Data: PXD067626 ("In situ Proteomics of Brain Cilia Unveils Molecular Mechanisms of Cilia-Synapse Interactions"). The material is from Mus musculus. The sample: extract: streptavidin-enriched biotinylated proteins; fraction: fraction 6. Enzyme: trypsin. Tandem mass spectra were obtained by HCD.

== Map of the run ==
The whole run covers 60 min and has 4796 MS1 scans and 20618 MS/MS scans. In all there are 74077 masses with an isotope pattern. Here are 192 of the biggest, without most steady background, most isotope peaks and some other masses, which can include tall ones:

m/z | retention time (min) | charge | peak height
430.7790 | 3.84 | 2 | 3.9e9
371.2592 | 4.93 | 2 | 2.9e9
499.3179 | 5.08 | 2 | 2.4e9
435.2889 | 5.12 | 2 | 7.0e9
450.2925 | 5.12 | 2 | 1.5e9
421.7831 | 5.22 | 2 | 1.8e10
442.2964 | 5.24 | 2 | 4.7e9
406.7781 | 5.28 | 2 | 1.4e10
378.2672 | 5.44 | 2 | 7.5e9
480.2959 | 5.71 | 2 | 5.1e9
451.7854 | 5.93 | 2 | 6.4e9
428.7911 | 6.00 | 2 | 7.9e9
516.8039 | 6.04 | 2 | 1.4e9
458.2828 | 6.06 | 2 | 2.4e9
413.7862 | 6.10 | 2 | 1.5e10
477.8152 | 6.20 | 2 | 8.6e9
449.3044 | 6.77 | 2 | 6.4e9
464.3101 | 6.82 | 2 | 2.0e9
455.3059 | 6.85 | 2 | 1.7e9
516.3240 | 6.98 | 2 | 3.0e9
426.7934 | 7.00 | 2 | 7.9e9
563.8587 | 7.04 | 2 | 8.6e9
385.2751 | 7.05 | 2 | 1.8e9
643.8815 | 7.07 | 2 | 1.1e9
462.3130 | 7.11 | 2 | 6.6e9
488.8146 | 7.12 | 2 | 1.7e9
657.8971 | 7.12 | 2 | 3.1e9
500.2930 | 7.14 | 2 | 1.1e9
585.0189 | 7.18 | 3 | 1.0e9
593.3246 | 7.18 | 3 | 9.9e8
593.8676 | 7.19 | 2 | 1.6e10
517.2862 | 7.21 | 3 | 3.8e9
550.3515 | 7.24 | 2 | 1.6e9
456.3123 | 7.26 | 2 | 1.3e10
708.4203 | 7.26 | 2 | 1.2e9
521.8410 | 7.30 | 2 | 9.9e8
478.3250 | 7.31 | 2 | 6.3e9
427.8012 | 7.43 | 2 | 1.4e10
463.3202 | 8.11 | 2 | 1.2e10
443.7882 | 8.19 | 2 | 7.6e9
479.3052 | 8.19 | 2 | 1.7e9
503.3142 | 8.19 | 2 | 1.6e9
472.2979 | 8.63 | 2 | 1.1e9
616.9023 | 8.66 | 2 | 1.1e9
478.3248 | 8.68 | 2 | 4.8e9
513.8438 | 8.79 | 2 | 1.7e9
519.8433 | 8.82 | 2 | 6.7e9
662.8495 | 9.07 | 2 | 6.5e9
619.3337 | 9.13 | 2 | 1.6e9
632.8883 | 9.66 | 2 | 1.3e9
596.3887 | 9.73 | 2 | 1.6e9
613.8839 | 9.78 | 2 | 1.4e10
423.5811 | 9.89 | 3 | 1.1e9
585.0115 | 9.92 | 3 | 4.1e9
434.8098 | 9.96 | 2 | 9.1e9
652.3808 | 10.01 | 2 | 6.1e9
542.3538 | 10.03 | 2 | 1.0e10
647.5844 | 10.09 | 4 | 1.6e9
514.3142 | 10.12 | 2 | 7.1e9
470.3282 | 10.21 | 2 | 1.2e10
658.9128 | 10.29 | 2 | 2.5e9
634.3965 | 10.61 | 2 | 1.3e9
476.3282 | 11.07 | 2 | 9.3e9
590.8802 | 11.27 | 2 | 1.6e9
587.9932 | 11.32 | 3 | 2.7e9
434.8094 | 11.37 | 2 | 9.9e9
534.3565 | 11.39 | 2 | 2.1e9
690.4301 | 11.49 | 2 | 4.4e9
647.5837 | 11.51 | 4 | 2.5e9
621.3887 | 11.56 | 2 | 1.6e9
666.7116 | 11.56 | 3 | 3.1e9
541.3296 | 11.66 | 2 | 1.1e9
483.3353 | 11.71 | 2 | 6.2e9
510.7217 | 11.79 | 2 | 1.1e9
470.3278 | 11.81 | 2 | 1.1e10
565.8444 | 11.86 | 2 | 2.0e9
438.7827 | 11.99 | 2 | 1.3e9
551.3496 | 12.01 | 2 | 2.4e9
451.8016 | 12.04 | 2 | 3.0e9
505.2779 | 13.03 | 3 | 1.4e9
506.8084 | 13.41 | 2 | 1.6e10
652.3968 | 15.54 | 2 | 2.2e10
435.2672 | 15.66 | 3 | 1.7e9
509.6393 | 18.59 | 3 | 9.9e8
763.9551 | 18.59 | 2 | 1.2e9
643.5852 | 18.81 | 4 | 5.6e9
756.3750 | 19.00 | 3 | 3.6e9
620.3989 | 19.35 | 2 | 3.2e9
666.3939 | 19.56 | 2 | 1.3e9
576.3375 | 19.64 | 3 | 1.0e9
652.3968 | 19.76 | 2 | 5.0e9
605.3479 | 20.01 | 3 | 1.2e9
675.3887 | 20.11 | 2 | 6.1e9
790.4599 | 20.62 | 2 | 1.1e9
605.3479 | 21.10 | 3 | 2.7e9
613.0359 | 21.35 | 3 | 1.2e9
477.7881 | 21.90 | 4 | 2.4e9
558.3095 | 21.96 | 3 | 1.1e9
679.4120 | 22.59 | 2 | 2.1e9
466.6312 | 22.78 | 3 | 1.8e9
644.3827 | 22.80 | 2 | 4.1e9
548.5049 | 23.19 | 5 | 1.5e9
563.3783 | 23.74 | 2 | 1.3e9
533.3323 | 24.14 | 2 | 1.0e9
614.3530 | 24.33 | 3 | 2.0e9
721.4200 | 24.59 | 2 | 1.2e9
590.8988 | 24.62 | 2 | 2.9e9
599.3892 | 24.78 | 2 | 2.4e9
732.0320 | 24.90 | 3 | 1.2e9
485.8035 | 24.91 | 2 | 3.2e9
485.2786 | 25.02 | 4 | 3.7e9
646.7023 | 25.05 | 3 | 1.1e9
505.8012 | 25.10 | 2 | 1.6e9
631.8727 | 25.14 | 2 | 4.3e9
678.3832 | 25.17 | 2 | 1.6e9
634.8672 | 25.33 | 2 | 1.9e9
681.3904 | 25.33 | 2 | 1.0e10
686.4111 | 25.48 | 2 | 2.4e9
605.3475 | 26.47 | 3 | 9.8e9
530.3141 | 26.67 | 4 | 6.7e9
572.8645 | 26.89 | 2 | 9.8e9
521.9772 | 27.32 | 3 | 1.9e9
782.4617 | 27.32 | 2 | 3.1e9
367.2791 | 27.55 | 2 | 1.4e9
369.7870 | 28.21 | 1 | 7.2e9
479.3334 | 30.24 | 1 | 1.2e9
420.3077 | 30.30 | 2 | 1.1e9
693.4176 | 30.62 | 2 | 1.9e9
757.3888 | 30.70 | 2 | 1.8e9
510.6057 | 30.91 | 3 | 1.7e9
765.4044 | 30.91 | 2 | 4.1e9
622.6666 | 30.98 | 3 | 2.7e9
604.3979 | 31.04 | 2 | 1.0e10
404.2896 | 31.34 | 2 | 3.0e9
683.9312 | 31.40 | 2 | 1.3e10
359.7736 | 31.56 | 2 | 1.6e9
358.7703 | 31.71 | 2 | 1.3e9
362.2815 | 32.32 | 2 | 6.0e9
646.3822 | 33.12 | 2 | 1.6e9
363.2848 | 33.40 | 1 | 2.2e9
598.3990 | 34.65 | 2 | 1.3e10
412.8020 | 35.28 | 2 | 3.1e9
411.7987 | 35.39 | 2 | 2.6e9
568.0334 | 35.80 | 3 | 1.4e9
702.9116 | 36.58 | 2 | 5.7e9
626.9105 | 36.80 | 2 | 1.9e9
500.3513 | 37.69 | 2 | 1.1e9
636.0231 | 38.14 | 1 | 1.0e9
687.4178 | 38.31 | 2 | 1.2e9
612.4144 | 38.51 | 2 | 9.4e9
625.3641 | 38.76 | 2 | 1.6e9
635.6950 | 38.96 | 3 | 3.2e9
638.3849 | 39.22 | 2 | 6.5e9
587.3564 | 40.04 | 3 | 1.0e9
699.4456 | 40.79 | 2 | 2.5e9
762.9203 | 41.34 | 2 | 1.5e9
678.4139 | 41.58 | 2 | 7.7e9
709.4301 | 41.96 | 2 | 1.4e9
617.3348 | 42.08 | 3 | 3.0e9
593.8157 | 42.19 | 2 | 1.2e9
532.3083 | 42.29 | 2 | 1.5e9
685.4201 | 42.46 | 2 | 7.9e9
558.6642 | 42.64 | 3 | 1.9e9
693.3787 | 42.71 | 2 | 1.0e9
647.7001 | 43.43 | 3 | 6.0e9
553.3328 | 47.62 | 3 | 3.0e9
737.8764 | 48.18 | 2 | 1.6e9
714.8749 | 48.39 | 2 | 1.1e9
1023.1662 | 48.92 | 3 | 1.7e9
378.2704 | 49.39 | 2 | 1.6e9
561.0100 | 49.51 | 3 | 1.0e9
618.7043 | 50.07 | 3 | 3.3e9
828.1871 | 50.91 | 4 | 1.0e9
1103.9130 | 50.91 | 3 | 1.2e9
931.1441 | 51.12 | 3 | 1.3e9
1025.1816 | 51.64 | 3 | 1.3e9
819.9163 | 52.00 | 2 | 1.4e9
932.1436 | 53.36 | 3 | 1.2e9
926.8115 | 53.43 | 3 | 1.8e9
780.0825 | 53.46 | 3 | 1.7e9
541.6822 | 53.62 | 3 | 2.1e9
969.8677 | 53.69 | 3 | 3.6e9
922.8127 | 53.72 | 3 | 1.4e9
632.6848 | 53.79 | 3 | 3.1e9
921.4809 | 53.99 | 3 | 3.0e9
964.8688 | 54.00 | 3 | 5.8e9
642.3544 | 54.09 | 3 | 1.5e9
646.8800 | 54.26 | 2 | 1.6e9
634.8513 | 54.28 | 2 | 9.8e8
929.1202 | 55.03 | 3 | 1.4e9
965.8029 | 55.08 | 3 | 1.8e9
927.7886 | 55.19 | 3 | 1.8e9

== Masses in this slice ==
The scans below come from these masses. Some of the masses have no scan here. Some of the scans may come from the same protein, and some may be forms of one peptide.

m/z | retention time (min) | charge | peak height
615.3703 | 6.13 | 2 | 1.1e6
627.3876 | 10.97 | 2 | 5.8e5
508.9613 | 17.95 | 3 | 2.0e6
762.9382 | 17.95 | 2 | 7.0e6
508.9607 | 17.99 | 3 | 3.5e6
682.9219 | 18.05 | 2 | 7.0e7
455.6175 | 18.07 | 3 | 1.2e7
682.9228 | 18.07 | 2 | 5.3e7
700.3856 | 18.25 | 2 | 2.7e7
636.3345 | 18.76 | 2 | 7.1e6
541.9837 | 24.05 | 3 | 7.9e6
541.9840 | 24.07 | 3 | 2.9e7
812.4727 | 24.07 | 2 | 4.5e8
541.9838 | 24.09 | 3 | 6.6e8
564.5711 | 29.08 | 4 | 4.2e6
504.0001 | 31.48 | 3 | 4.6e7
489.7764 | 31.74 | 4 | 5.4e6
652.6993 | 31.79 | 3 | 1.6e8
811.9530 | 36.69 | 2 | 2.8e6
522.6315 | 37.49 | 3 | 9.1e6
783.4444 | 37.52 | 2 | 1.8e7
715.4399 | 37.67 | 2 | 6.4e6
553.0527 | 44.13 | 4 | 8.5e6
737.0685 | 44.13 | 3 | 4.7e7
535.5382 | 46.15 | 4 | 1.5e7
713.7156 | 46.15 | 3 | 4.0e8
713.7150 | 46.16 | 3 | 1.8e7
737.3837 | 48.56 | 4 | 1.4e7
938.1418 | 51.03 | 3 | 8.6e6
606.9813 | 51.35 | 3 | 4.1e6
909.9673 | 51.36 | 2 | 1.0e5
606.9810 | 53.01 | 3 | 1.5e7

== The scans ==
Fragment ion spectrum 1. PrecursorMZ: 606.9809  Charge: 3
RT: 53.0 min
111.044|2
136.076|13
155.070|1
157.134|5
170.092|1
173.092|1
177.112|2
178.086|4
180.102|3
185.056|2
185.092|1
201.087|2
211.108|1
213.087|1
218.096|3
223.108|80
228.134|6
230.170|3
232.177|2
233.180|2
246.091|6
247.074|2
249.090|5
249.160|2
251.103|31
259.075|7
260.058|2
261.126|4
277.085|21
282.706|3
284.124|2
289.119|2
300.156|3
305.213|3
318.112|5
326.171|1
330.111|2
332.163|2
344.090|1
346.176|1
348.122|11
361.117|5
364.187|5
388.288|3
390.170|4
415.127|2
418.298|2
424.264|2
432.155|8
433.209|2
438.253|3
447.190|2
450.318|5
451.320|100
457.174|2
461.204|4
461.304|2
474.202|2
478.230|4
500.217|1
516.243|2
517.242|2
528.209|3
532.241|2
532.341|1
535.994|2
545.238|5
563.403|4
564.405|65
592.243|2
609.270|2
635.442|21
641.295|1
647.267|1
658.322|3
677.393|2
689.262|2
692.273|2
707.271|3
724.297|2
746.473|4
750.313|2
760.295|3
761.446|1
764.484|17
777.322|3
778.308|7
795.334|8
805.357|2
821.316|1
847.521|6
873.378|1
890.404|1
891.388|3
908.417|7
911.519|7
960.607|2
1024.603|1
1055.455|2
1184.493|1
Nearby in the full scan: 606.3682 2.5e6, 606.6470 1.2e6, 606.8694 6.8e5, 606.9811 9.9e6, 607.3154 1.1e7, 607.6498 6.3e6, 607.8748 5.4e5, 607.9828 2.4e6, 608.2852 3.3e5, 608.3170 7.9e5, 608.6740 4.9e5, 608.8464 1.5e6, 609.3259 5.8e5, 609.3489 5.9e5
Peaks accounted for: 451.320 y1 +K[TMTpro] | 564.405 y2 +I | 282.706 y2++ | 635.442 y3 +A | 764.484 y4 +E | 911.519 y5 +M[Oxidation] | 1024.603 y6 +I | 251.103 b2 +SY | 364.187 b3 +L | 478.230 b4 +N | 609.270 b5 +M | 724.297 b6 +D | 795.334 b7 +A | 908.417 b8 +I | 1055.455 b9 +M[Oxidation] | 1184.493 b10 +E | 746.473 y4-H2O | 847.521 y5-CH4SO | 960.607 y6-CH4SO | 346.176 b3-H2O | 461.204 b4-NH3 | 592.243 b5-NH3 | 707.271 b6-NH3 | 777.322 b7-H2O | 778.308 b7-NH3 | 890.404 b8-H2O | 891.388 b8-NH3 | 223.108 a2 | 173.092 internal EA-CO | 201.087 internal EA | 218.096 internal NM-CO | 228.134 internal LN | 246.091 internal NM | 247.074 internal MD | 249.090 internal M[Oxidation]E-CO | 259.075 internal M[Oxidation]E-H2O | 261.126 internal IM[Oxidation] | 277.085 internal M[Oxidation]E | 300.156 internal DAI | 318.112 internal MDA | 330.111 internal M[Oxidation]EA-H2O | 332.163 internal AIM[Oxidation] | 348.122 internal M[Oxidation]EA | 361.117 internal NMD | 390.170 internal IM[Oxidation]E | 432.155 internal NMDA | 447.190 internal DAIM[Oxidation] | 474.202 internal LNMD | 136.076 imm(Y) | 305.213 cleaved tag
Likeliest peptide: SYLNMDAIM[Oxidation]EAIK[TMTpro]
Reliability: confident
Next best: nothing close
Protein: Propionyl-CoA carboxylase alpha chain, mitochondrial (Pcca, Q91ZA3)

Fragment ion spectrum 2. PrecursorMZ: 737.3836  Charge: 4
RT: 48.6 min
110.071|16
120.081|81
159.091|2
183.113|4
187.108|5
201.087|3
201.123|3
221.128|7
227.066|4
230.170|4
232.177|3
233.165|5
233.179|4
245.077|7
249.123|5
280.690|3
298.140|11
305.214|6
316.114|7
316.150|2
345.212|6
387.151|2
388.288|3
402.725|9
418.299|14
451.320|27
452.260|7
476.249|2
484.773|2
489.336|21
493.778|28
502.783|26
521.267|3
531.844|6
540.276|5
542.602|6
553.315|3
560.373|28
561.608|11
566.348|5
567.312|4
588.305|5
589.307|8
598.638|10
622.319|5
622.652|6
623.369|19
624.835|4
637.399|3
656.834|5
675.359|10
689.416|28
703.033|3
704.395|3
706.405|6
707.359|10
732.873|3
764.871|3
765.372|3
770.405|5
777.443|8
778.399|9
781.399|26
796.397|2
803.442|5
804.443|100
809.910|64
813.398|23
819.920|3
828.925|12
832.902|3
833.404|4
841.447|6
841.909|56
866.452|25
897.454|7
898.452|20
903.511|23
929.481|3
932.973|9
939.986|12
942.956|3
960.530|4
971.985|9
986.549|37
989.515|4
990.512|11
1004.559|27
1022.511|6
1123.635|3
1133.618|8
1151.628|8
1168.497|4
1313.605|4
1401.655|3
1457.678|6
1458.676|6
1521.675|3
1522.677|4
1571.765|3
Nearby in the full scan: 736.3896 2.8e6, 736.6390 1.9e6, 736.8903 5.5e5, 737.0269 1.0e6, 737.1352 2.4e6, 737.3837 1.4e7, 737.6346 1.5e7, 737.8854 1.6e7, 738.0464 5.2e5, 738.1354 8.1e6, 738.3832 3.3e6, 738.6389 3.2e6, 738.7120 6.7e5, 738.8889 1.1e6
Peaks accounted for: -
Likeliest peptide: no reliable match

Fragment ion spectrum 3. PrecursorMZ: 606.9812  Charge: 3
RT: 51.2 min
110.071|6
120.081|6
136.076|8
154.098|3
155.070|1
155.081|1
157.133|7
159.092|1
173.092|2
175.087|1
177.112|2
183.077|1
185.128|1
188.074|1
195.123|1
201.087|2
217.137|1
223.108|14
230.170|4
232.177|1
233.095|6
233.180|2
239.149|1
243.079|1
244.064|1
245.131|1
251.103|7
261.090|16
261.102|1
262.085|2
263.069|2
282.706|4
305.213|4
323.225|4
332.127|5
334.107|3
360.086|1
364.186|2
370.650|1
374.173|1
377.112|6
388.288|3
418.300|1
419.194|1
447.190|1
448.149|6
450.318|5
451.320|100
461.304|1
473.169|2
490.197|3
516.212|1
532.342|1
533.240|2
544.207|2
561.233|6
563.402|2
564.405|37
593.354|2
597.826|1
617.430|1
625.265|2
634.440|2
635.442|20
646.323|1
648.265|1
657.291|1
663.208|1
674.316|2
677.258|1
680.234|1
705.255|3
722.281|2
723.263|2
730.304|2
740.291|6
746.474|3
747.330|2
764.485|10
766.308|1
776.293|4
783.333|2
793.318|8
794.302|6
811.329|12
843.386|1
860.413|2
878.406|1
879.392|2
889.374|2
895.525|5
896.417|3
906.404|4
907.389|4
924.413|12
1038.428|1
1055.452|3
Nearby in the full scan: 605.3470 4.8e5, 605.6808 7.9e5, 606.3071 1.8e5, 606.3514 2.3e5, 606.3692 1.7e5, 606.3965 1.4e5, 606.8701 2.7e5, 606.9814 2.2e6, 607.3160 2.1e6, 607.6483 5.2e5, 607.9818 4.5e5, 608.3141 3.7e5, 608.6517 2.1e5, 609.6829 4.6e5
Same precursor as scan 1, but 2 min earlier. A modification may sit on another residue here, which would move the fragments between the two sites. Recurring here: scan 1's b2, b3, b9, y1, y2, y2++, y3 and y4.
Peaks accounted for: 451.320 y1 +K[TMTpro] | 564.405 y2 +I | 282.706 y2++ | 635.442 y3 +A | 764.485 y4 +E | 895.525 y5 +M | 251.103 b2 +SY | 364.186 b3 +L | 625.265 b5 +NM[Oxidation] | 740.291 b6 +D | 811.329 b7 +A | 924.413 b8 +I | 1055.452 b9 +M | 617.430 y3-H2O | 746.474 y4-H2O | 233.095 b2-H2O | 722.281 b6-H2O | 723.263 b6-NH3 | 747.330 b7-CH4SO | 793.318 b7-H2O | 794.302 b7-NH3 | 860.413 b8-CH4SO | 906.404 b8-H2O | 907.389 b8-NH3 | 1038.428 b9-NH3 | 223.108 a2 | 783.333 a7 | 896.417 a8 | 157.133 internal AI-CO | 173.092 internal EA-CO | 183.077 internal EA-H2O | 185.128 internal AI | 201.087 internal EA | 217.137 internal IM-CO | 243.079 internal ME-H2O | 245.131 internal IM | 261.090 internal ME | 262.085 internal NM[Oxidation] | 263.069 internal M[Oxidation]D | 332.127 internal MEA | 334.107 internal M[Oxidation]DA | 374.173 internal IME | 377.112 internal NM[Oxidation]D | 447.190 internal M[Oxidation]DAI | 448.149 internal NM[Oxidation]DA | 490.197 internal LNM[Oxidation]D | 136.076 imm(Y) | 305.213 cleaved tag
Likeliest peptide: SYLNM[Oxidation]DAIMEAIK[TMTpro]
Reliability: confident
Next best: nothing close
Protein: Propionyl-CoA carboxylase alpha chain, mitochondrial (Pcca, Q91ZA3)

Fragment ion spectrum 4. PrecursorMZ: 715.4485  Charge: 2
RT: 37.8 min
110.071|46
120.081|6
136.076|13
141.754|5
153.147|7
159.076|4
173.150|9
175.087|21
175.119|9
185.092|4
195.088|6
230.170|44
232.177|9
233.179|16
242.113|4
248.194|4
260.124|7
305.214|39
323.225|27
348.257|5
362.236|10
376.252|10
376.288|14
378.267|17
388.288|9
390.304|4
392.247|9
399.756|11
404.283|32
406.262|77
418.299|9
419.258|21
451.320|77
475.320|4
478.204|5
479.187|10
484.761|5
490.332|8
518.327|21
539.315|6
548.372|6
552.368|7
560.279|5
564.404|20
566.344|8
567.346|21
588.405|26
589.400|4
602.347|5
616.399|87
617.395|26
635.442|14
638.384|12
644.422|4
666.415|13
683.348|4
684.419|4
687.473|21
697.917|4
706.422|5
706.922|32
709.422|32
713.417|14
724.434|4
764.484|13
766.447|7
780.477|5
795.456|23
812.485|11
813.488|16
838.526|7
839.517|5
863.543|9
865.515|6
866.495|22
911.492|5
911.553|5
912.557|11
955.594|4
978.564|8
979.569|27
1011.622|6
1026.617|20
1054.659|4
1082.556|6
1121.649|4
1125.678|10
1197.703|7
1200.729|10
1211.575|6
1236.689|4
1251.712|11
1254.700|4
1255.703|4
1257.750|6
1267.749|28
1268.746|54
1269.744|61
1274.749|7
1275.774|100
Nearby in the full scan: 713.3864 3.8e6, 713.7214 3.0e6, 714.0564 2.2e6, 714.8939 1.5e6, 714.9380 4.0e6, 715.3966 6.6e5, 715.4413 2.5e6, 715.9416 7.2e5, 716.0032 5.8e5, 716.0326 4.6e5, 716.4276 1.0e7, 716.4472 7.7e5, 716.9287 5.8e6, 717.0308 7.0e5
Peaks accounted for: 451.320 y1 +K[TMTpro] | 564.404 y2 +I | 635.442 y3 +A | 764.484 y4 +E | 1026.617 y6 +YV | 404.283 b1 +[TMTpro]-V | 567.346 b2 +Y | 666.415 b3 +V | 795.456 b4 +E | 866.495 b5 +A | 376.288 a1 | 136.076 imm(Y) | 305.214 cleaved tag
Likeliest peptide: [TMTpro]-VYVEAIK[TMTpro]
Reliability: confident
Next best: nothing close
Protein: Apolipoprotein A-I (APOA1, P15497, Bos taurus), a common contaminant

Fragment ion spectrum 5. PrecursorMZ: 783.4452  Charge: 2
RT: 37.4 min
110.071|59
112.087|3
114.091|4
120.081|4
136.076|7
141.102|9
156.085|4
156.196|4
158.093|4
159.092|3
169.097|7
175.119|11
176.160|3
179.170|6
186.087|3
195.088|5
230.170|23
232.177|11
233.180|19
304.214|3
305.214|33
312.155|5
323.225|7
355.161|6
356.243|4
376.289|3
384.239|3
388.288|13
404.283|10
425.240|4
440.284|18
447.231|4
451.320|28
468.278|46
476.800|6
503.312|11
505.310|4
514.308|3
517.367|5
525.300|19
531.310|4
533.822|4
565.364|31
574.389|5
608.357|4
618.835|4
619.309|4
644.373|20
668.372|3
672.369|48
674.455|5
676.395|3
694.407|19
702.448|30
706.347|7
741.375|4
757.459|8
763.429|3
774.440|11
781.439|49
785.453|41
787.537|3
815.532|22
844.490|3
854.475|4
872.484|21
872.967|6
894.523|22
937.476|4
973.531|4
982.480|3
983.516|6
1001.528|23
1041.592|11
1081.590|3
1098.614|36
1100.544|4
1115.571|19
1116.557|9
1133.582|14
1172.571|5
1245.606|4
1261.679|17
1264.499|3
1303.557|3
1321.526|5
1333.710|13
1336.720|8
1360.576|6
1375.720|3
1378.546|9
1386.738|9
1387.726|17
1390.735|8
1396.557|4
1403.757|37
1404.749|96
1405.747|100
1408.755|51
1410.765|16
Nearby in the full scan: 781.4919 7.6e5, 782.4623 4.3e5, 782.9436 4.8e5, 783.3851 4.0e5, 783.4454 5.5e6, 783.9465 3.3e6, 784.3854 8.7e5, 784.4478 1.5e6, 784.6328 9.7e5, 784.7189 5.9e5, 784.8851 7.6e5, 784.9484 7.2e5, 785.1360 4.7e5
Peaks accounted for: 451.320 y1 +K[TMTpro] | 565.364 y2 +N | 694.407 y3 +E | 781.439 y4 +S | 894.523 y5 +L | 1041.592 y6 +F | 1098.614 y7 +G | 468.278 b1 +[TMTpro]-Y | 525.300 b2 +G | 672.369 b3 +F | 785.453 b4 +L | 872.484 b5 +S | 1001.528 b6 +E | 1115.571 b7 +N | 676.395 y3-H2O | 763.429 y4-H2O | 1081.590 y7-NH3 | 854.475 b5-H2O | 983.516 b6-H2O | 440.284 a1 | 644.373 a3 | 757.459 a4 | 844.490 a5 | 973.531 a6 | 774.440 precursor-H2O++ | 120.081 imm(F) | 136.076 imm(Y) | 305.214 cleaved tag
Likeliest peptide: [TMTpro]-YGFLSENK[TMTpro]
Reliability: confident
Next best: nothing close
Protein: Propionyl-CoA carboxylase alpha chain, mitochondrial (Pcca, Q91ZA3)

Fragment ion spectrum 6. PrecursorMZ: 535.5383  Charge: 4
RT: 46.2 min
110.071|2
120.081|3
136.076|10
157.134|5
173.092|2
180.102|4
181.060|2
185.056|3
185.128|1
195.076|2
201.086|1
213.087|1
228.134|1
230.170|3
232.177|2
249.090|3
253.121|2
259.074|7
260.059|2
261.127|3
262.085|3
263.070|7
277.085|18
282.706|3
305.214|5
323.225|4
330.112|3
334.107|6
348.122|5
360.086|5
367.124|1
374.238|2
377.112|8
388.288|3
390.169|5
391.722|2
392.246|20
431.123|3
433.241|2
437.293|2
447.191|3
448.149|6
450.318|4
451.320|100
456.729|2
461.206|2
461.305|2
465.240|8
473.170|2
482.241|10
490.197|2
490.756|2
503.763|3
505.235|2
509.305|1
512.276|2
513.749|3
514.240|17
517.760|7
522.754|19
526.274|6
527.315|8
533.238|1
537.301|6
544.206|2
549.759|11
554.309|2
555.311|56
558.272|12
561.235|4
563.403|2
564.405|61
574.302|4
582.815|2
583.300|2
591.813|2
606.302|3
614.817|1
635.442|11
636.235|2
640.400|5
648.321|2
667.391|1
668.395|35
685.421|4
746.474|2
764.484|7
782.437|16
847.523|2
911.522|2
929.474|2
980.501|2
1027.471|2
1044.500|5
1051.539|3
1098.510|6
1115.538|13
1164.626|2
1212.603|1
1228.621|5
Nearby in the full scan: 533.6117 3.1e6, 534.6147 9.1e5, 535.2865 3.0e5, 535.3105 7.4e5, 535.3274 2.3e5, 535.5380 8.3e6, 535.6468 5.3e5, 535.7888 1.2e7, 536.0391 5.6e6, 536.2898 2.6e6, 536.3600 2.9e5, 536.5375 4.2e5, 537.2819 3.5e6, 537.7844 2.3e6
Compared with scan 3, this peptide measures about 320.20 Da heavier. Recurring here: that scan's y1, y2, y2++, y3 and y4.
Peaks accounted for: 451.320 y1 +K[TMTpro] | 564.405 y2 +I | 282.706 y2++ | 635.442 y3 +A | 764.484 y4 +E | 911.522 y5 +M[Oxidation] | 392.246 b1 +[TMTpro]-S | 555.311 b2 +Y | 668.395 b3 +L | 782.437 b4 +N | 929.474 b5 +M[Oxidation] | 1044.500 b6 +D | 1115.538 b7 +A | 1228.621 b8 +I | 746.474 y4-H2O | 847.523 y5-CH4SO | 537.301 b2-H2O | 980.501 b6-CH4SO | 1027.471 b6-NH3 | 1051.539 b7-CH4SO | 1098.510 b7-NH3 | 1164.626 b8-CH4SO | 527.315 a2 | 640.400 a3 | 157.134 internal AI-CO | 173.092 internal EA-CO | 185.128 internal AI | 201.086 internal EA | 228.134 internal LN | 249.090 internal M[Oxidation]E-CO | 259.074 internal M[Oxidation]E-H2O | 261.127 internal IM[Oxidation] | 262.085 internal NM[Oxidation] | 263.070 internal M[Oxidation]D | 277.085 internal M[Oxidation]E | 330.112 internal M[Oxidation]EA-H2O | 334.107 internal M[Oxidation]DA | 348.122 internal M[Oxidation]EA | 377.112 internal NM[Oxidation]D | 390.169 internal IM[Oxidation]E | 447.191 internal M[Oxidation]DAI | 448.149 internal NM[Oxidation]DA | 461.206 internal AIM[Oxidation]E | 490.197 internal LNM[Oxidation]D | 136.076 imm(Y) | 305.214 cleaved tag
Likeliest peptide: [TMTpro]-SYLNM[Oxidation]DAIM[Oxidation]EAIK[TMTpro]
Reliability: confident
Next best: nothing close
Protein: Propionyl-CoA carboxylase alpha chain, mitochondrial (Pcca, Q91ZA3)

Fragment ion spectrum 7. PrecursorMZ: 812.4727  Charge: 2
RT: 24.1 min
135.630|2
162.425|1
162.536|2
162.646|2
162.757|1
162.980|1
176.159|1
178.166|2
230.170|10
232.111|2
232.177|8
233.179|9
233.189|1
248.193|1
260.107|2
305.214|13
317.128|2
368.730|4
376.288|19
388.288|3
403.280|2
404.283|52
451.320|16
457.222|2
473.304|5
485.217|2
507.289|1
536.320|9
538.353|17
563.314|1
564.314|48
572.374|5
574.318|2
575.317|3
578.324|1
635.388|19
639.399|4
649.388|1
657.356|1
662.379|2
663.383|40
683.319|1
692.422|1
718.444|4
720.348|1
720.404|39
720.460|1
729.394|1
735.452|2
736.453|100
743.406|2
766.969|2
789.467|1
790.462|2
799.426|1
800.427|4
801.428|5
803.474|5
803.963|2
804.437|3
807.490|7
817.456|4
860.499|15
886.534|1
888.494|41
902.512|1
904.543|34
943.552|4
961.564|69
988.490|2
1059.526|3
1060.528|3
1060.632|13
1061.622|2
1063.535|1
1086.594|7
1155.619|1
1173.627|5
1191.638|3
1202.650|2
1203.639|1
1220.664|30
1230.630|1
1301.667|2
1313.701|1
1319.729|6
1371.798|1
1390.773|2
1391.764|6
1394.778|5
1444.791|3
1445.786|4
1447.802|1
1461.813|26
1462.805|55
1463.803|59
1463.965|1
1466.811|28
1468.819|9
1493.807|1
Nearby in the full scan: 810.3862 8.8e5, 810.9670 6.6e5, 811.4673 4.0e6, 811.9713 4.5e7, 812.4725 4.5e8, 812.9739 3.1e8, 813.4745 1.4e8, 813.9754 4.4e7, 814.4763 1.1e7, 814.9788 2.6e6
Peaks accounted for: 451.320 y1 +K[TMTpro] | 538.353 y2 +S | 639.399 y3 +T | 736.453 y4 +P | 807.490 y5 +A | 904.543 y6 +P | 961.564 y7 +G | 1060.632 y8 +V | 1220.664 y9 +C[Carbamidomethyl] | 404.283 b1 +[TMTpro]-V | 564.314 b2 +C[Carbamidomethyl] | 663.383 b3 +V | 720.404 b4 +G | 817.456 b5 +P | 888.494 b6 +A | 1086.594 b8 +PT | 1173.627 b9 +S | 718.444 y4-H2O | 790.462 y5-NH3 | 886.534 y6-H2O | 943.552 y7-H2O | 1202.650 y9-H2O | 1203.639 y9-NH3 | 1155.619 b9-H2O | 376.288 a1 | 536.320 a2 | 635.388 a3 | 789.467 a5 | 860.499 a6 | 803.474 precursor-H2O++ | 803.963 precursor-NH3++ | 232.111 internal C[Carbamidomethyl]V-CO | 260.107 internal C[Carbamidomethyl]V | 317.128 internal C[Carbamidomethyl]VG | 305.214 cleaved tag
Likeliest peptide: [TMTpro]-VC[Carbamidomethyl]VGPAPTSK[TMTpro]
Reliability: confident
Next best: nothing close
Protein: Propionyl-CoA carboxylase alpha chain, mitochondrial (Pcca, Q91ZA3)

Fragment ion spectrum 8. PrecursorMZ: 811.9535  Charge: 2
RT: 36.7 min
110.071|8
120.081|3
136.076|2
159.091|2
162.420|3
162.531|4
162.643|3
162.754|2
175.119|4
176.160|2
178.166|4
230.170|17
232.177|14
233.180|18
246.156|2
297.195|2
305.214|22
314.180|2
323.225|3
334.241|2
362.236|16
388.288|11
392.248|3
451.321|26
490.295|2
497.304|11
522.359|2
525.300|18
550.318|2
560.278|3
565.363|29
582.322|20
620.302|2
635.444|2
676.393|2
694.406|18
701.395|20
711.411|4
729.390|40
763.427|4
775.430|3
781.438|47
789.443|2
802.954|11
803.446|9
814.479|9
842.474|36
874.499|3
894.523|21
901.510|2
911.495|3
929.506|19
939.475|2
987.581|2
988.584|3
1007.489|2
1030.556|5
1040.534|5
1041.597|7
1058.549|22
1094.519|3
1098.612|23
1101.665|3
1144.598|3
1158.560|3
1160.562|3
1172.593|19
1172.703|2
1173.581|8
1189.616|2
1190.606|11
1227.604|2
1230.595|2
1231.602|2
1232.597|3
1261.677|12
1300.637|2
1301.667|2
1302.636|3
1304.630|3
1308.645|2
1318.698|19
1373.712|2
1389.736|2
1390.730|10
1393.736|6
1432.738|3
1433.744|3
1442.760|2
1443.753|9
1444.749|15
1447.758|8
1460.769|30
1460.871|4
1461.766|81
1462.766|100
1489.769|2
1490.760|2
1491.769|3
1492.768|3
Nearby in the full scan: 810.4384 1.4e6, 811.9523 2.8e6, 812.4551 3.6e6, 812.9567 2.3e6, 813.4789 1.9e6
Against scan 5, this peptide measures about 57.02 Da heavier. Recurring here: scan 5's y1, y2, y3, y4, y5, y6 and y7. Moved by the same mass: scan 5's b1 to 525.300 (b2 here), b2 to 582.322 (b3 here), b3 to 729.390 (b4 here), b4 to 842.474 (b5 here), b5 to 929.506 (b6 here).
Peaks accounted for: 451.321 y1 +K[TMTpro] | 565.363 y2 +N | 694.406 y3 +E | 781.438 y4 +S | 894.523 y5 +L | 1041.597 y6 +F | 1098.612 y7 +G | 1261.677 y8 +Y | 362.236 b1 +[TMTpro]-G | 525.300 b2 +Y | 582.322 b3 +G | 729.390 b4 +F | 842.474 b5 +L | 929.506 b6 +S | 1058.549 b7 +E | 1172.593 b8 +N | 676.393 y3-H2O | 763.427 y4-H2O | 911.495 b6-H2O | 1040.534 b7-H2O | 334.241 a1 | 497.304 a2 | 701.395 a4 | 814.479 a5 | 901.510 a6 | 1030.556 a7 | 1144.598 a8 | 802.954 precursor-H2O++ | 803.446 precursor-NH3++ | 120.081 imm(F) | 136.076 imm(Y) | 305.214 cleaved tag
Likeliest peptide: [TMTpro]-GYGFLSENK[TMTpro]
Reliability: confident
Next best: nothing close
Protein: Propionyl-CoA carboxylase alpha chain, mitochondrial (Pcca, Q91ZA3)

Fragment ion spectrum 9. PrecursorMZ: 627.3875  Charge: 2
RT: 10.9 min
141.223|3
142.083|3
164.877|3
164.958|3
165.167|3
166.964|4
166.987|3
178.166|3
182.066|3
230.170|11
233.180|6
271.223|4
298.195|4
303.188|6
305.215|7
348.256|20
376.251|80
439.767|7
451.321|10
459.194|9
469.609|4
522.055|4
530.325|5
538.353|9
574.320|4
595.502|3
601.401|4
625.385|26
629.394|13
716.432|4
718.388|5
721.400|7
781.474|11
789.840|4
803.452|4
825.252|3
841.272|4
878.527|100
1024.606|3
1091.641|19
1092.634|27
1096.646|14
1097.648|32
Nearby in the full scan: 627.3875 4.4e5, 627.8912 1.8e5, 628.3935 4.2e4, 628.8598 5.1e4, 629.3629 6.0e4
Peaks accounted for: 451.321 y1 +K[TMTpro] | 538.353 y2 +S | 625.385 y3 +S | 781.474 y5 +GV | 878.527 y6 +P | 439.767 y6++ | 376.251 b1 +[TMTpro]-A | 530.325 b3 +PG | 629.394 b4 +V | 716.432 b5 +S | 803.452 b6 +S | 348.256 a1 | 601.401 a4 | 305.215 cleaved tag
Likeliest peptide: [TMTpro]-APGVSSK[TMTpro]
Reliability: confident
Next best: nothing close
Protein: Cytoskeleton-associated protein 5 (Ckap5, A2AGT5)

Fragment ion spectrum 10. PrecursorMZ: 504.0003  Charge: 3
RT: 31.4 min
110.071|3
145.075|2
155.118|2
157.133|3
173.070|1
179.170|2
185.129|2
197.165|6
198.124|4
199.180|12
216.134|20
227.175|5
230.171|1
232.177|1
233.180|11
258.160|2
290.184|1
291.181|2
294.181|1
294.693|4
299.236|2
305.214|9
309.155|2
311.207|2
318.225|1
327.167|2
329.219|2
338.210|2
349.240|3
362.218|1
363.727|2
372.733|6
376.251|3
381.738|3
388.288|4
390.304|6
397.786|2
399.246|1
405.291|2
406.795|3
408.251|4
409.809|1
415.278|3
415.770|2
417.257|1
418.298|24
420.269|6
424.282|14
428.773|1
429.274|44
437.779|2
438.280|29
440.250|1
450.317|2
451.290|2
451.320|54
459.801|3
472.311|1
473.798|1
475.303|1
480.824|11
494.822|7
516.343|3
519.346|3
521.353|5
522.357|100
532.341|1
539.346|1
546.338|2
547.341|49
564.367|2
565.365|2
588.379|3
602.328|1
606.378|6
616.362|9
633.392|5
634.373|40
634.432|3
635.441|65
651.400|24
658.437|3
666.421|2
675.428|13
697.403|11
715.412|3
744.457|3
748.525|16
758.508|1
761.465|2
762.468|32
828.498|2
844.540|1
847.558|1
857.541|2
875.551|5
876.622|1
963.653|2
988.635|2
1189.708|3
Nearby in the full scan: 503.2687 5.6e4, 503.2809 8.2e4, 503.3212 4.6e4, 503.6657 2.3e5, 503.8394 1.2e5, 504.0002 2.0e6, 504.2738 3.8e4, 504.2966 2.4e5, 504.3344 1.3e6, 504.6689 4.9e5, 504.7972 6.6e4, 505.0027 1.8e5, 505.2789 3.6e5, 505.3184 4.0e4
Peaks accounted for: 451.320 y1 +K[TMTpro] | 522.357 y2 +A | 635.441 y3 +L | 318.225 y3++ | 748.525 y4 +L | 634.432 y6++ +SK[TMTpro] | 762.468 b4 | 381.738 b4++ | 875.551 b5 +L | 438.280 b5++ | 988.635 b6 +L | 494.822 b6++ | 744.457 b4-H2O | 372.733 b4-H2O++ | 857.541 b5-H2O | 429.274 b5-H2O++ | 847.558 a5 | 157.133 internal LA-CO | 185.129 internal LA | 199.180 internal LL-CO | 227.175 internal LL | 305.214 cleaved tag
Likeliest peptide: IESK[TMTpro]LLAK[TMTpro]
Reliability: fairly confident
Next best: nothing close
Protein: Propionyl-CoA carboxylase alpha chain, mitochondrial (Pcca, Q91ZA3)

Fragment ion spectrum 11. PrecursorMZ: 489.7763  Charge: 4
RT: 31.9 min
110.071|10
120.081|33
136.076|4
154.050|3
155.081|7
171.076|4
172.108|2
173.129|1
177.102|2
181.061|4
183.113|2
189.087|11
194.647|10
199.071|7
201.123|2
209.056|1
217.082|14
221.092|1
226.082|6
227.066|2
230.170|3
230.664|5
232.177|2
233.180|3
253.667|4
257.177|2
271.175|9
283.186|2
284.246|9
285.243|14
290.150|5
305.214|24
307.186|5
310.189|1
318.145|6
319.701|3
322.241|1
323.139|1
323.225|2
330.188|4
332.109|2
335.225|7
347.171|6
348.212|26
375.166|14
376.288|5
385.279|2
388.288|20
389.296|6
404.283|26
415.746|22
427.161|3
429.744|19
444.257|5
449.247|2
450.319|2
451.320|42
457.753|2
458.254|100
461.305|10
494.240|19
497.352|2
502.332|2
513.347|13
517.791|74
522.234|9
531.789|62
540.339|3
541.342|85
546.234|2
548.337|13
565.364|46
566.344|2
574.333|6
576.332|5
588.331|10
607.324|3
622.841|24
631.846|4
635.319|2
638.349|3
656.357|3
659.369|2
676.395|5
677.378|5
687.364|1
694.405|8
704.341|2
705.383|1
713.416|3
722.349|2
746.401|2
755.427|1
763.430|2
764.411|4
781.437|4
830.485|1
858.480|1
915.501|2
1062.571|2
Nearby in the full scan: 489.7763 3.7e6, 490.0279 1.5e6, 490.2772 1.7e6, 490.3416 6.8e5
Against scan 8, the neutral mass is about 333.18 Da heavier. The peaks in common include scan 8's y1, y2, y3 and y4. Moved by the same mass: scan 8's b2 to 858.480 (b5 here), b3 to 915.501 (b6 here), b4 to 1062.571 (b7 here).
Peaks accounted for: 451.320 y1 +K[TMTpro] | 565.364 y2 +N | 283.186 y2++ | 694.405 y3 +E | 781.437 y4 +S | 404.283 b1 +[TMTpro]-V | 541.342 b2 +H | 271.175 b2++ | 319.701 b3++ +P | 348.212 b4++ +G | 858.480 b5 +Y | 429.744 b5++ | 915.501 b6 +G | 458.254 b6++ | 1062.571 b7 +F | 531.789 b7++ | 588.331 b8++ +L | 631.846 b9++ +S | 548.337 y2-NH3 | 676.395 y3-H2O | 677.378 y3-NH3 | 763.430 y4-H2O | 764.411 y4-NH3 | 449.247 b6-H2O++ | 622.841 b9-H2O++ | 687.364 b10-H2O++ | 376.288 a1 | 513.347 a2 | 830.485 a5 | 155.081 internal PG | 173.129 internal LS-CO | 183.113 internal LS-H2O | 189.087 internal SE-CO | 199.071 internal SE-H2O | 201.123 internal LS | 217.082 internal SE | 221.092 internal GY | 318.145 internal PGY | 375.166 internal PGYG | 522.234 internal PGYGF | 635.319 internal PGYGFL | 110.071 imm(H) | 120.081 imm(F) | 136.076 imm(Y) | 305.214 cleaved tag
Likeliest peptide: [TMTpro]-VHPGYGFLSENK[TMTpro]
Reliability: confident
Next best: nothing close
Protein: Propionyl-CoA carboxylase alpha chain, mitochondrial (Pcca, Q91ZA3)

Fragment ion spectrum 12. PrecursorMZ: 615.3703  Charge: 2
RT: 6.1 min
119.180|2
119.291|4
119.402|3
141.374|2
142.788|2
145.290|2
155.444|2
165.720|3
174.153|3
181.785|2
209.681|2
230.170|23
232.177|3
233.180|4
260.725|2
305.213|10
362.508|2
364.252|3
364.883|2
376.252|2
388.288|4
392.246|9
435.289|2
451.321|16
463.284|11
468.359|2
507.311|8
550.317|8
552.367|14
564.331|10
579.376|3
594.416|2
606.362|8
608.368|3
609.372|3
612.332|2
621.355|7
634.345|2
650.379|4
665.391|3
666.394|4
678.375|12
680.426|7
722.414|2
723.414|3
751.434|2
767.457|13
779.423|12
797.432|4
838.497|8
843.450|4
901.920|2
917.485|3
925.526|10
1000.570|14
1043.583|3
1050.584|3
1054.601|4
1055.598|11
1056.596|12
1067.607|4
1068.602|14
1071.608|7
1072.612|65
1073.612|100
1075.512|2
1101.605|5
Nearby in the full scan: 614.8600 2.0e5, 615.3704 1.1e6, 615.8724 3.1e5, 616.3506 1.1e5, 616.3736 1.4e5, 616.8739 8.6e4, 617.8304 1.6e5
Peaks accounted for: 451.321 y1 +K[TMTpro] | 552.367 y2 +T | 680.426 y4 +AG | 767.457 y5 +S | 838.497 y6 +A | 392.246 b1 +[TMTpro]-S | 463.284 b2 +A | 550.317 b3 +S | 621.355 b4 +A | 678.375 b5 +G | 779.423 b6 +T | 364.252 a1 | 435.289 a2 | 650.379 a5 | 606.362 precursor-H2O++ | 305.213 cleaved tag
Likeliest peptide: [TMTpro]-SASAGTK[TMTpro]
Reliability: confident
Next best: nothing close
Protein: Cytoskeleton-associated protein 5 (Ckap5, A2AGT5)

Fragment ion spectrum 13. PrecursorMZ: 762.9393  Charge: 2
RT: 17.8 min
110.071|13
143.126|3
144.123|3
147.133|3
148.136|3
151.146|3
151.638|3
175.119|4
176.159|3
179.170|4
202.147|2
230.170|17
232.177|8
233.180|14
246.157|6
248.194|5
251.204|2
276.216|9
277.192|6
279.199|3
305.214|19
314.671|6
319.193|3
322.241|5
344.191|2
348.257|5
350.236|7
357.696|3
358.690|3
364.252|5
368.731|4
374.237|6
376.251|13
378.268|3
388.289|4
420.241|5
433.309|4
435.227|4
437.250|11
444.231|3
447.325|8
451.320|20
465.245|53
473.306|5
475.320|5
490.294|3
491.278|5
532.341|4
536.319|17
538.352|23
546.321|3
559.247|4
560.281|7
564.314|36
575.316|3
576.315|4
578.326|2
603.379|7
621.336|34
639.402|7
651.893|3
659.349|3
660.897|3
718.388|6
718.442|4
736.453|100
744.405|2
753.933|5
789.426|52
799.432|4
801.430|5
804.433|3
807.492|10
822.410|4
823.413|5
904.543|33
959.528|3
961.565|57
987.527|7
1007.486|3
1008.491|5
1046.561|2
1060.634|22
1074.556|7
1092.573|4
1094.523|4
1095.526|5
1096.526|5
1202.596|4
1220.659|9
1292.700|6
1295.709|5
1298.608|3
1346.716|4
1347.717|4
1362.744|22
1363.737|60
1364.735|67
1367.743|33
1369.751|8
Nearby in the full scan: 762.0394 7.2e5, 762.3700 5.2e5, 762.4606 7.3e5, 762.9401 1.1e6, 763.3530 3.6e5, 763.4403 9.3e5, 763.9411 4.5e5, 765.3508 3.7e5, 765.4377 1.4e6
Against scan 7, this peptide measures about 99.07 Da lighter. The peaks in common include that scan's y1, y2, y3, y4, y5, y6, y7 and y8. Moved by the same mass: scan 7's b2 to 465.245 (b1 here), b3 to 564.314 (b2 here), b4 to 621.336 (b3 here), b5 to 718.388 (b4 here), b6 to 789.426 (b5 here).
Peaks accounted for: 451.320 y1 +K[TMTpro] | 538.352 y2 +S | 639.402 y3 +T | 736.453 y4 +P | 368.731 y4++ | 807.492 y5 +A | 904.543 y6 +P | 961.565 y7 +G | 1060.634 y8 +V | 465.245 b1 +[TMTpro]-C[Carbamidomethyl] | 564.314 b2 +V | 621.336 b3 +G | 718.388 b4 +P | 789.426 b5 +A | 987.527 b7 +PT | 1074.556 b8 +S | 433.309 y1-H2O | 718.442 y4-H2O | 437.250 a1 | 536.319 a2 | 959.528 a7 | 1046.561 a8 | 753.933 precursor-H2O++ | 305.214 cleaved tag
Likeliest peptide: [TMTpro]-C[Carbamidomethyl]VGPAPTSK[TMTpro]
Reliability: confident
Next best: nothing close
Protein: Propionyl-CoA carboxylase alpha chain, mitochondrial (Pcca, Q91ZA3)

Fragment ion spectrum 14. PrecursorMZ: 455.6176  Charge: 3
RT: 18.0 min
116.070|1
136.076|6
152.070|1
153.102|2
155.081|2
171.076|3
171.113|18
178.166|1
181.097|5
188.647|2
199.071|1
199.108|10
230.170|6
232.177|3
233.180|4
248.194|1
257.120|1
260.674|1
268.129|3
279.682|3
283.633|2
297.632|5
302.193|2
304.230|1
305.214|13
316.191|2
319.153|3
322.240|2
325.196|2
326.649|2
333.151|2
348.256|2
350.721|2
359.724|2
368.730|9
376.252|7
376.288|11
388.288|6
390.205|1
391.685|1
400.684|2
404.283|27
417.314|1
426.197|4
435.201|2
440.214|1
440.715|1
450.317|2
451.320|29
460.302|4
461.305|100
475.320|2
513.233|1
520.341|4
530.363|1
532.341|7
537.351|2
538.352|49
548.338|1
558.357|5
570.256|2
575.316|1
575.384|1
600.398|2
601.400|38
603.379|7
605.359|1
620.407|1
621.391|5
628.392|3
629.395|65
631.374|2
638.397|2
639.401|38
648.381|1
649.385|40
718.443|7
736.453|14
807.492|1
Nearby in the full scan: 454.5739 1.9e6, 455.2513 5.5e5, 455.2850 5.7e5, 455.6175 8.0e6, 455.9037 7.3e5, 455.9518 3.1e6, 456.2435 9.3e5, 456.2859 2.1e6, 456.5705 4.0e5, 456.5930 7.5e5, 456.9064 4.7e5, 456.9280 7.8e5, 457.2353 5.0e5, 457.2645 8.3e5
Relative to scan 13, this peptide measures about 160.03 Da lighter. Shared peaks include scan 13's y1, y2, y3, y4, y4++ and y5. Moved by the same mass: that scan's b2 to 404.283 (b1 here), b3 to 461.305 (b2 here), b4 to 558.357 (b3 here), b5 to 629.395 (b4 here).
Peaks accounted for: 451.320 y1 +K[TMTpro] | 538.352 y2 +S | 639.401 y3 +T | 736.453 y4 +P | 368.730 y4++ | 807.492 y5 +A | 404.283 b1 +[TMTpro]-V | 461.305 b2 +G | 558.357 b3 +P | 629.395 b4 +A | 520.341 y2-H2O | 260.674 y2-H2O++ | 621.391 y3-H2O | 718.443 y4-H2O | 359.724 y4-H2O++ | 376.288 a1 | 530.363 a3 | 601.400 a4 | 155.081 internal GP | 171.113 internal PT-CO | 181.097 internal PT-H2O | 199.108 internal PT | 305.214 cleaved tag
Likeliest peptide: [TMTpro]-VGPAPTSK[TMTpro]
Reliability: confident
Next best: nothing close
Protein: Propionyl-CoA carboxylase alpha chain, mitochondrial (Pcca, Q91ZA3)

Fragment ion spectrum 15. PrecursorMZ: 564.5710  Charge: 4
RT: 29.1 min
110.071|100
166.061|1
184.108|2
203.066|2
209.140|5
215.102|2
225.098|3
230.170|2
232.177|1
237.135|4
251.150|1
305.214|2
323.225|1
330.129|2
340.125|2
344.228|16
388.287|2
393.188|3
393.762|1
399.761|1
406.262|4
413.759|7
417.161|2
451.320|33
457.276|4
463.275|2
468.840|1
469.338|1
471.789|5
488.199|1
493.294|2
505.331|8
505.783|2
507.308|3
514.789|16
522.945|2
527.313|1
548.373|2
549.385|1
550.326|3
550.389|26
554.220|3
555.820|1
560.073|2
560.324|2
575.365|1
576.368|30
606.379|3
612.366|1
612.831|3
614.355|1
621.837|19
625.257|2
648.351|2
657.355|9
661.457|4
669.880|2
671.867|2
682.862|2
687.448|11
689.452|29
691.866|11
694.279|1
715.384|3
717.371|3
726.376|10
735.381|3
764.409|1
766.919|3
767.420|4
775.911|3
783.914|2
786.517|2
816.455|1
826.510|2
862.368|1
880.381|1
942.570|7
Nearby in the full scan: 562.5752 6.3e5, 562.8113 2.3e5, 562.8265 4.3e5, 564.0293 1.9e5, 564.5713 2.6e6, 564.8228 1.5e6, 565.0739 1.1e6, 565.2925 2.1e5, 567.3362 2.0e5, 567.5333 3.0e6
Peaks accounted for: 451.320 y1 +K[TMTpro] | 550.389 y2 +V | 687.448 y3 +H | 344.228 y3++ | 786.517 y4 +V | 393.762 y4++ | 942.570 y6 +S[Dehydrated]S | 471.789 y6++ | 507.308 y7++ +A | 614.355 y9++ +VD | 671.867 y10++ +D | 715.384 y11++ +S | 783.914 y12++ +H | 522.945 y12+++ | 406.262 b1 +[TMTpro]-T | 505.331 b2 +V | 576.368 b3 +A | 689.452 b4 +I | 826.510 b5 +H | 413.759 b5++ | 457.276 b6++ +S | 514.789 b7++ +D | 621.837 b9++ +VD | 657.355 b10++ +A | 691.866 b11++ +S[Dehydrated] | 735.381 b12++ +S | 463.275 y6-NH3++ | 555.820 y8-H2O++ | 505.783 b7-H2O++ | 612.831 b9-H2O++ | 648.351 b10-H2O++ | 682.862 b11-H2O++ | 726.376 b12-H2O++ | 775.911 b13-H2O++ | 548.373 a3 | 661.457 a4 | 560.073 precursor-H2O++++ | 203.066 internal SD | 209.140 internal VH-CO | 215.102 internal DV | 225.098 internal HS | 237.135 internal VH | 251.150 internal IH | 330.129 internal DVD | 340.125 internal HSD | 393.188 internal S[Dehydrated]SVH | 417.161 internal SDVD | 110.071 imm(H) | 305.214 cleaved tag | 560.324 precursor-H2O++++ isotope
Likeliest peptide: [TMTpro]-TVAIHSDVDAS[Dehydrated]SVHVK[TMTpro]
Reliability: leaning
Next best: [TMTpro]-TVAIHSDVDASS[Dehydrated]VHVK[TMTpro] - doubtful
Positional isomers that this scan does not fully resolve.
Protein: Propionyl-CoA carboxylase alpha chain, mitochondrial (Pcca, Q91ZA3)

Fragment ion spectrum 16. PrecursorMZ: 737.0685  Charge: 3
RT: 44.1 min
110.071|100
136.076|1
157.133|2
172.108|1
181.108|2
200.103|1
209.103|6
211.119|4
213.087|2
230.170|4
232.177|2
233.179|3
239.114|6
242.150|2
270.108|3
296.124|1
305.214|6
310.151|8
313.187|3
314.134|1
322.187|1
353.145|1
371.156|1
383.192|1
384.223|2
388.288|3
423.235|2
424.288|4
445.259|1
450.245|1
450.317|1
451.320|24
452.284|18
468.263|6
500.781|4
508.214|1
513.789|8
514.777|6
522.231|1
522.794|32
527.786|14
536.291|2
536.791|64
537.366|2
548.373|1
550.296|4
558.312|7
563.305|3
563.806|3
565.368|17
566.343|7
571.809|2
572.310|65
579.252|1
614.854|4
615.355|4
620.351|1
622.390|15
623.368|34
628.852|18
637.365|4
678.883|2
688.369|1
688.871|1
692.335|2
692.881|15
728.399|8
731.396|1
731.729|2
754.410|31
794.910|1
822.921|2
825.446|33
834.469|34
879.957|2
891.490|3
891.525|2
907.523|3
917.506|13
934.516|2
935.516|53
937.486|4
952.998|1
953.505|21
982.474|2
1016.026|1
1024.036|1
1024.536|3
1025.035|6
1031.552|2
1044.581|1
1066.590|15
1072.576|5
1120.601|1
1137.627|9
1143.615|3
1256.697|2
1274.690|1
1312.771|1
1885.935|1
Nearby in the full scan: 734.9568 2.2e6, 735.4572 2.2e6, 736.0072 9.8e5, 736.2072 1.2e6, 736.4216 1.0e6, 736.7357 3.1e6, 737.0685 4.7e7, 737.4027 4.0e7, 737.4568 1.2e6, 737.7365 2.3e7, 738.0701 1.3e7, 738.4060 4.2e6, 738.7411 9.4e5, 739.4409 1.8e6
Peaks accounted for: 451.320 y1 +K[TMTpro] | 566.343 y2 +D | 623.368 y3 +G | 754.410 y4 +M | 825.446 y5 +A | 953.505 y6 +Q | 1066.590 y7 +I | 1137.627 y8 +A | 1274.690 y9 +H | 688.369 y10++ +T | 822.921 y13++ +GPD | 452.284 b1 +[TMTpro]-F | 565.368 b2 +I | 622.390 b3 +G | 834.469 b5 +PD | 935.516 b6 +T | 1072.576 b7 +H | 536.791 b7++ | 1143.615 b8 +A | 572.310 b8++ | 1256.697 b9 +I | 628.852 b9++ | 692.881 b10++ +Q | 728.399 b11++ +A | 1120.601 y8-NH3 | 917.506 b6-H2O | 527.786 b7-H2O++ | 563.305 b8-H2O++ | 424.288 a1 | 907.523 a6 | 1044.581 a7 | 731.396 precursor-NH3+++ | 172.108 internal QA-CO | 181.108 internal HA-CO | 200.103 internal QA | 209.103 internal HA | 211.119 internal TH-CO | 213.087 internal PD | 239.114 internal TH | 242.150 internal IQ | 270.108 internal GPD | 296.124 internal PDT-H2O | 310.151 internal THA | 313.187 internal AIQ | 314.134 internal PDT | 322.187 internal HAI | 371.156 internal GPDT | 383.192 internal IGPD | 384.223 internal AIQA | 423.235 internal THAI | 450.245 internal HAIQ | 522.231 internal PDTHA | 110.071 imm(H) | 305.214 cleaved tag | 563.806 b8-H2O++ isotope | 688.871 y10++ isotope | 731.729 precursor-NH3+++ isotope
Likeliest peptide: [TMTpro]-FIGPDTHAIQAMGDK[TMTpro]
Reliability: confident
Next best: nothing close
Protein: Propionyl-CoA carboxylase alpha chain, mitochondrial (Pcca, Q91ZA3)

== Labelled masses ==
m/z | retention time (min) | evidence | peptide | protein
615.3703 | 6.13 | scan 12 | [TMTpro]-SASAGTK[TMTpro] | Ckap5
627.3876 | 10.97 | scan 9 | [TMTpro]-APGVSSK[TMTpro] | Ckap5
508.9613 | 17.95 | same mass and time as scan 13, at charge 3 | [TMTpro]-C[Carbamidomethyl]VGPAPTSK[TMTpro] | Pcca
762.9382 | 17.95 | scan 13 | [TMTpro]-C[Carbamidomethyl]VGPAPTSK[TMTpro] | Pcca
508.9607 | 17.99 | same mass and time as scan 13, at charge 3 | [TMTpro]-C[Carbamidomethyl]VGPAPTSK[TMTpro] | Pcca
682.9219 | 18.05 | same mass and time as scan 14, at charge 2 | [TMTpro]-VGPAPTSK[TMTpro] | Pcca
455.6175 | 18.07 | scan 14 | [TMTpro]-VGPAPTSK[TMTpro] | Pcca
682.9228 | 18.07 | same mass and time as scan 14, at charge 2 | [TMTpro]-VGPAPTSK[TMTpro] | Pcca
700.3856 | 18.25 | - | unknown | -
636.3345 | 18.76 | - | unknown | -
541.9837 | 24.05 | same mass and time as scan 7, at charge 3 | [TMTpro]-VC[Carbamidomethyl]VGPAPTSK[TMTpro] | Pcca
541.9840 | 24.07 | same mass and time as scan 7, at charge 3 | [TMTpro]-VC[Carbamidomethyl]VGPAPTSK[TMTpro] | Pcca
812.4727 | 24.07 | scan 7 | [TMTpro]-VC[Carbamidomethyl]VGPAPTSK[TMTpro] | Pcca
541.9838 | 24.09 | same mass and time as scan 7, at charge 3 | [TMTpro]-VC[Carbamidomethyl]VGPAPTSK[TMTpro] | Pcca
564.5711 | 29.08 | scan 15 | [TMTpro]-TVAIHSDVDAS[Dehydrated]SVHVK[TMTpro] (site uncertain) | Pcca
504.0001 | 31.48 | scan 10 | IESK[TMTpro]LLAK[TMTpro] | Pcca
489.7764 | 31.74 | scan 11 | [TMTpro]-VHPGYGFLSENK[TMTpro] | Pcca
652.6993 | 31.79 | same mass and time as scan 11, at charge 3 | [TMTpro]-VHPGYGFLSENK[TMTpro] | Pcca
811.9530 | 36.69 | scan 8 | [TMTpro]-GYGFLSENK[TMTpro] | Pcca
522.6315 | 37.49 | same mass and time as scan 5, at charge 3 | [TMTpro]-YGFLSENK[TMTpro] | Pcca
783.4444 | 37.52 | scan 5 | [TMTpro]-YGFLSENK[TMTpro] | Pcca
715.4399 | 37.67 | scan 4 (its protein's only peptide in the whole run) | [TMTpro]-VYVEAIK[TMTpro] | APOA1 of Bos taurus, a contaminant (rests on one peptide)
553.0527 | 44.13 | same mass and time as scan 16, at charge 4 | [TMTpro]-FIGPDTHAIQAMGDK[TMTpro] | Pcca
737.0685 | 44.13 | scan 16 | [TMTpro]-FIGPDTHAIQAMGDK[TMTpro] | Pcca
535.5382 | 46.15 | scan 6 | [TMTpro]-SYLNM[Oxidation]DAIM[Oxidation]EAIK[TMTpro] | Pcca
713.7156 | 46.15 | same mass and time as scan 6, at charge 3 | [TMTpro]-SYLNM[Oxidation]DAIM[Oxidation]EAIK[TMTpro] | Pcca
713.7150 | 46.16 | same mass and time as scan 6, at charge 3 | [TMTpro]-SYLNM[Oxidation]DAIM[Oxidation]EAIK[TMTpro] | Pcca
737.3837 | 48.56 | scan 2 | unknown | -
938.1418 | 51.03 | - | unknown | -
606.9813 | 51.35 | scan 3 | SYLNM[Oxidation]DAIMEAIK[TMTpro] | Pcca
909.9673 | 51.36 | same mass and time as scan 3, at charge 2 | SYLNM[Oxidation]DAIMEAIK[TMTpro] | Pcca
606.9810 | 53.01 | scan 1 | SYLNMDAIM[Oxidation]EAIK[TMTpro] | Pcca

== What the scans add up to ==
- Scans 1, 3, 5, 6, 7, 8, 10, 11, 13, 14, 15 and 16: 10 peptides of Propionyl-CoA carboxylase alpha chain, mitochondrial (Pcca, Q91ZA3). These scans cover residues 85-100, 106-128, 135-146 and 159-181 of its 724 residues.
- Scans 9 and 12: 2 peptides of Cytoskeleton-associated protein 5 (Ckap5, A2AGT5). These scans cover residues 566-572 and 1129-1135 of its 2032 residues.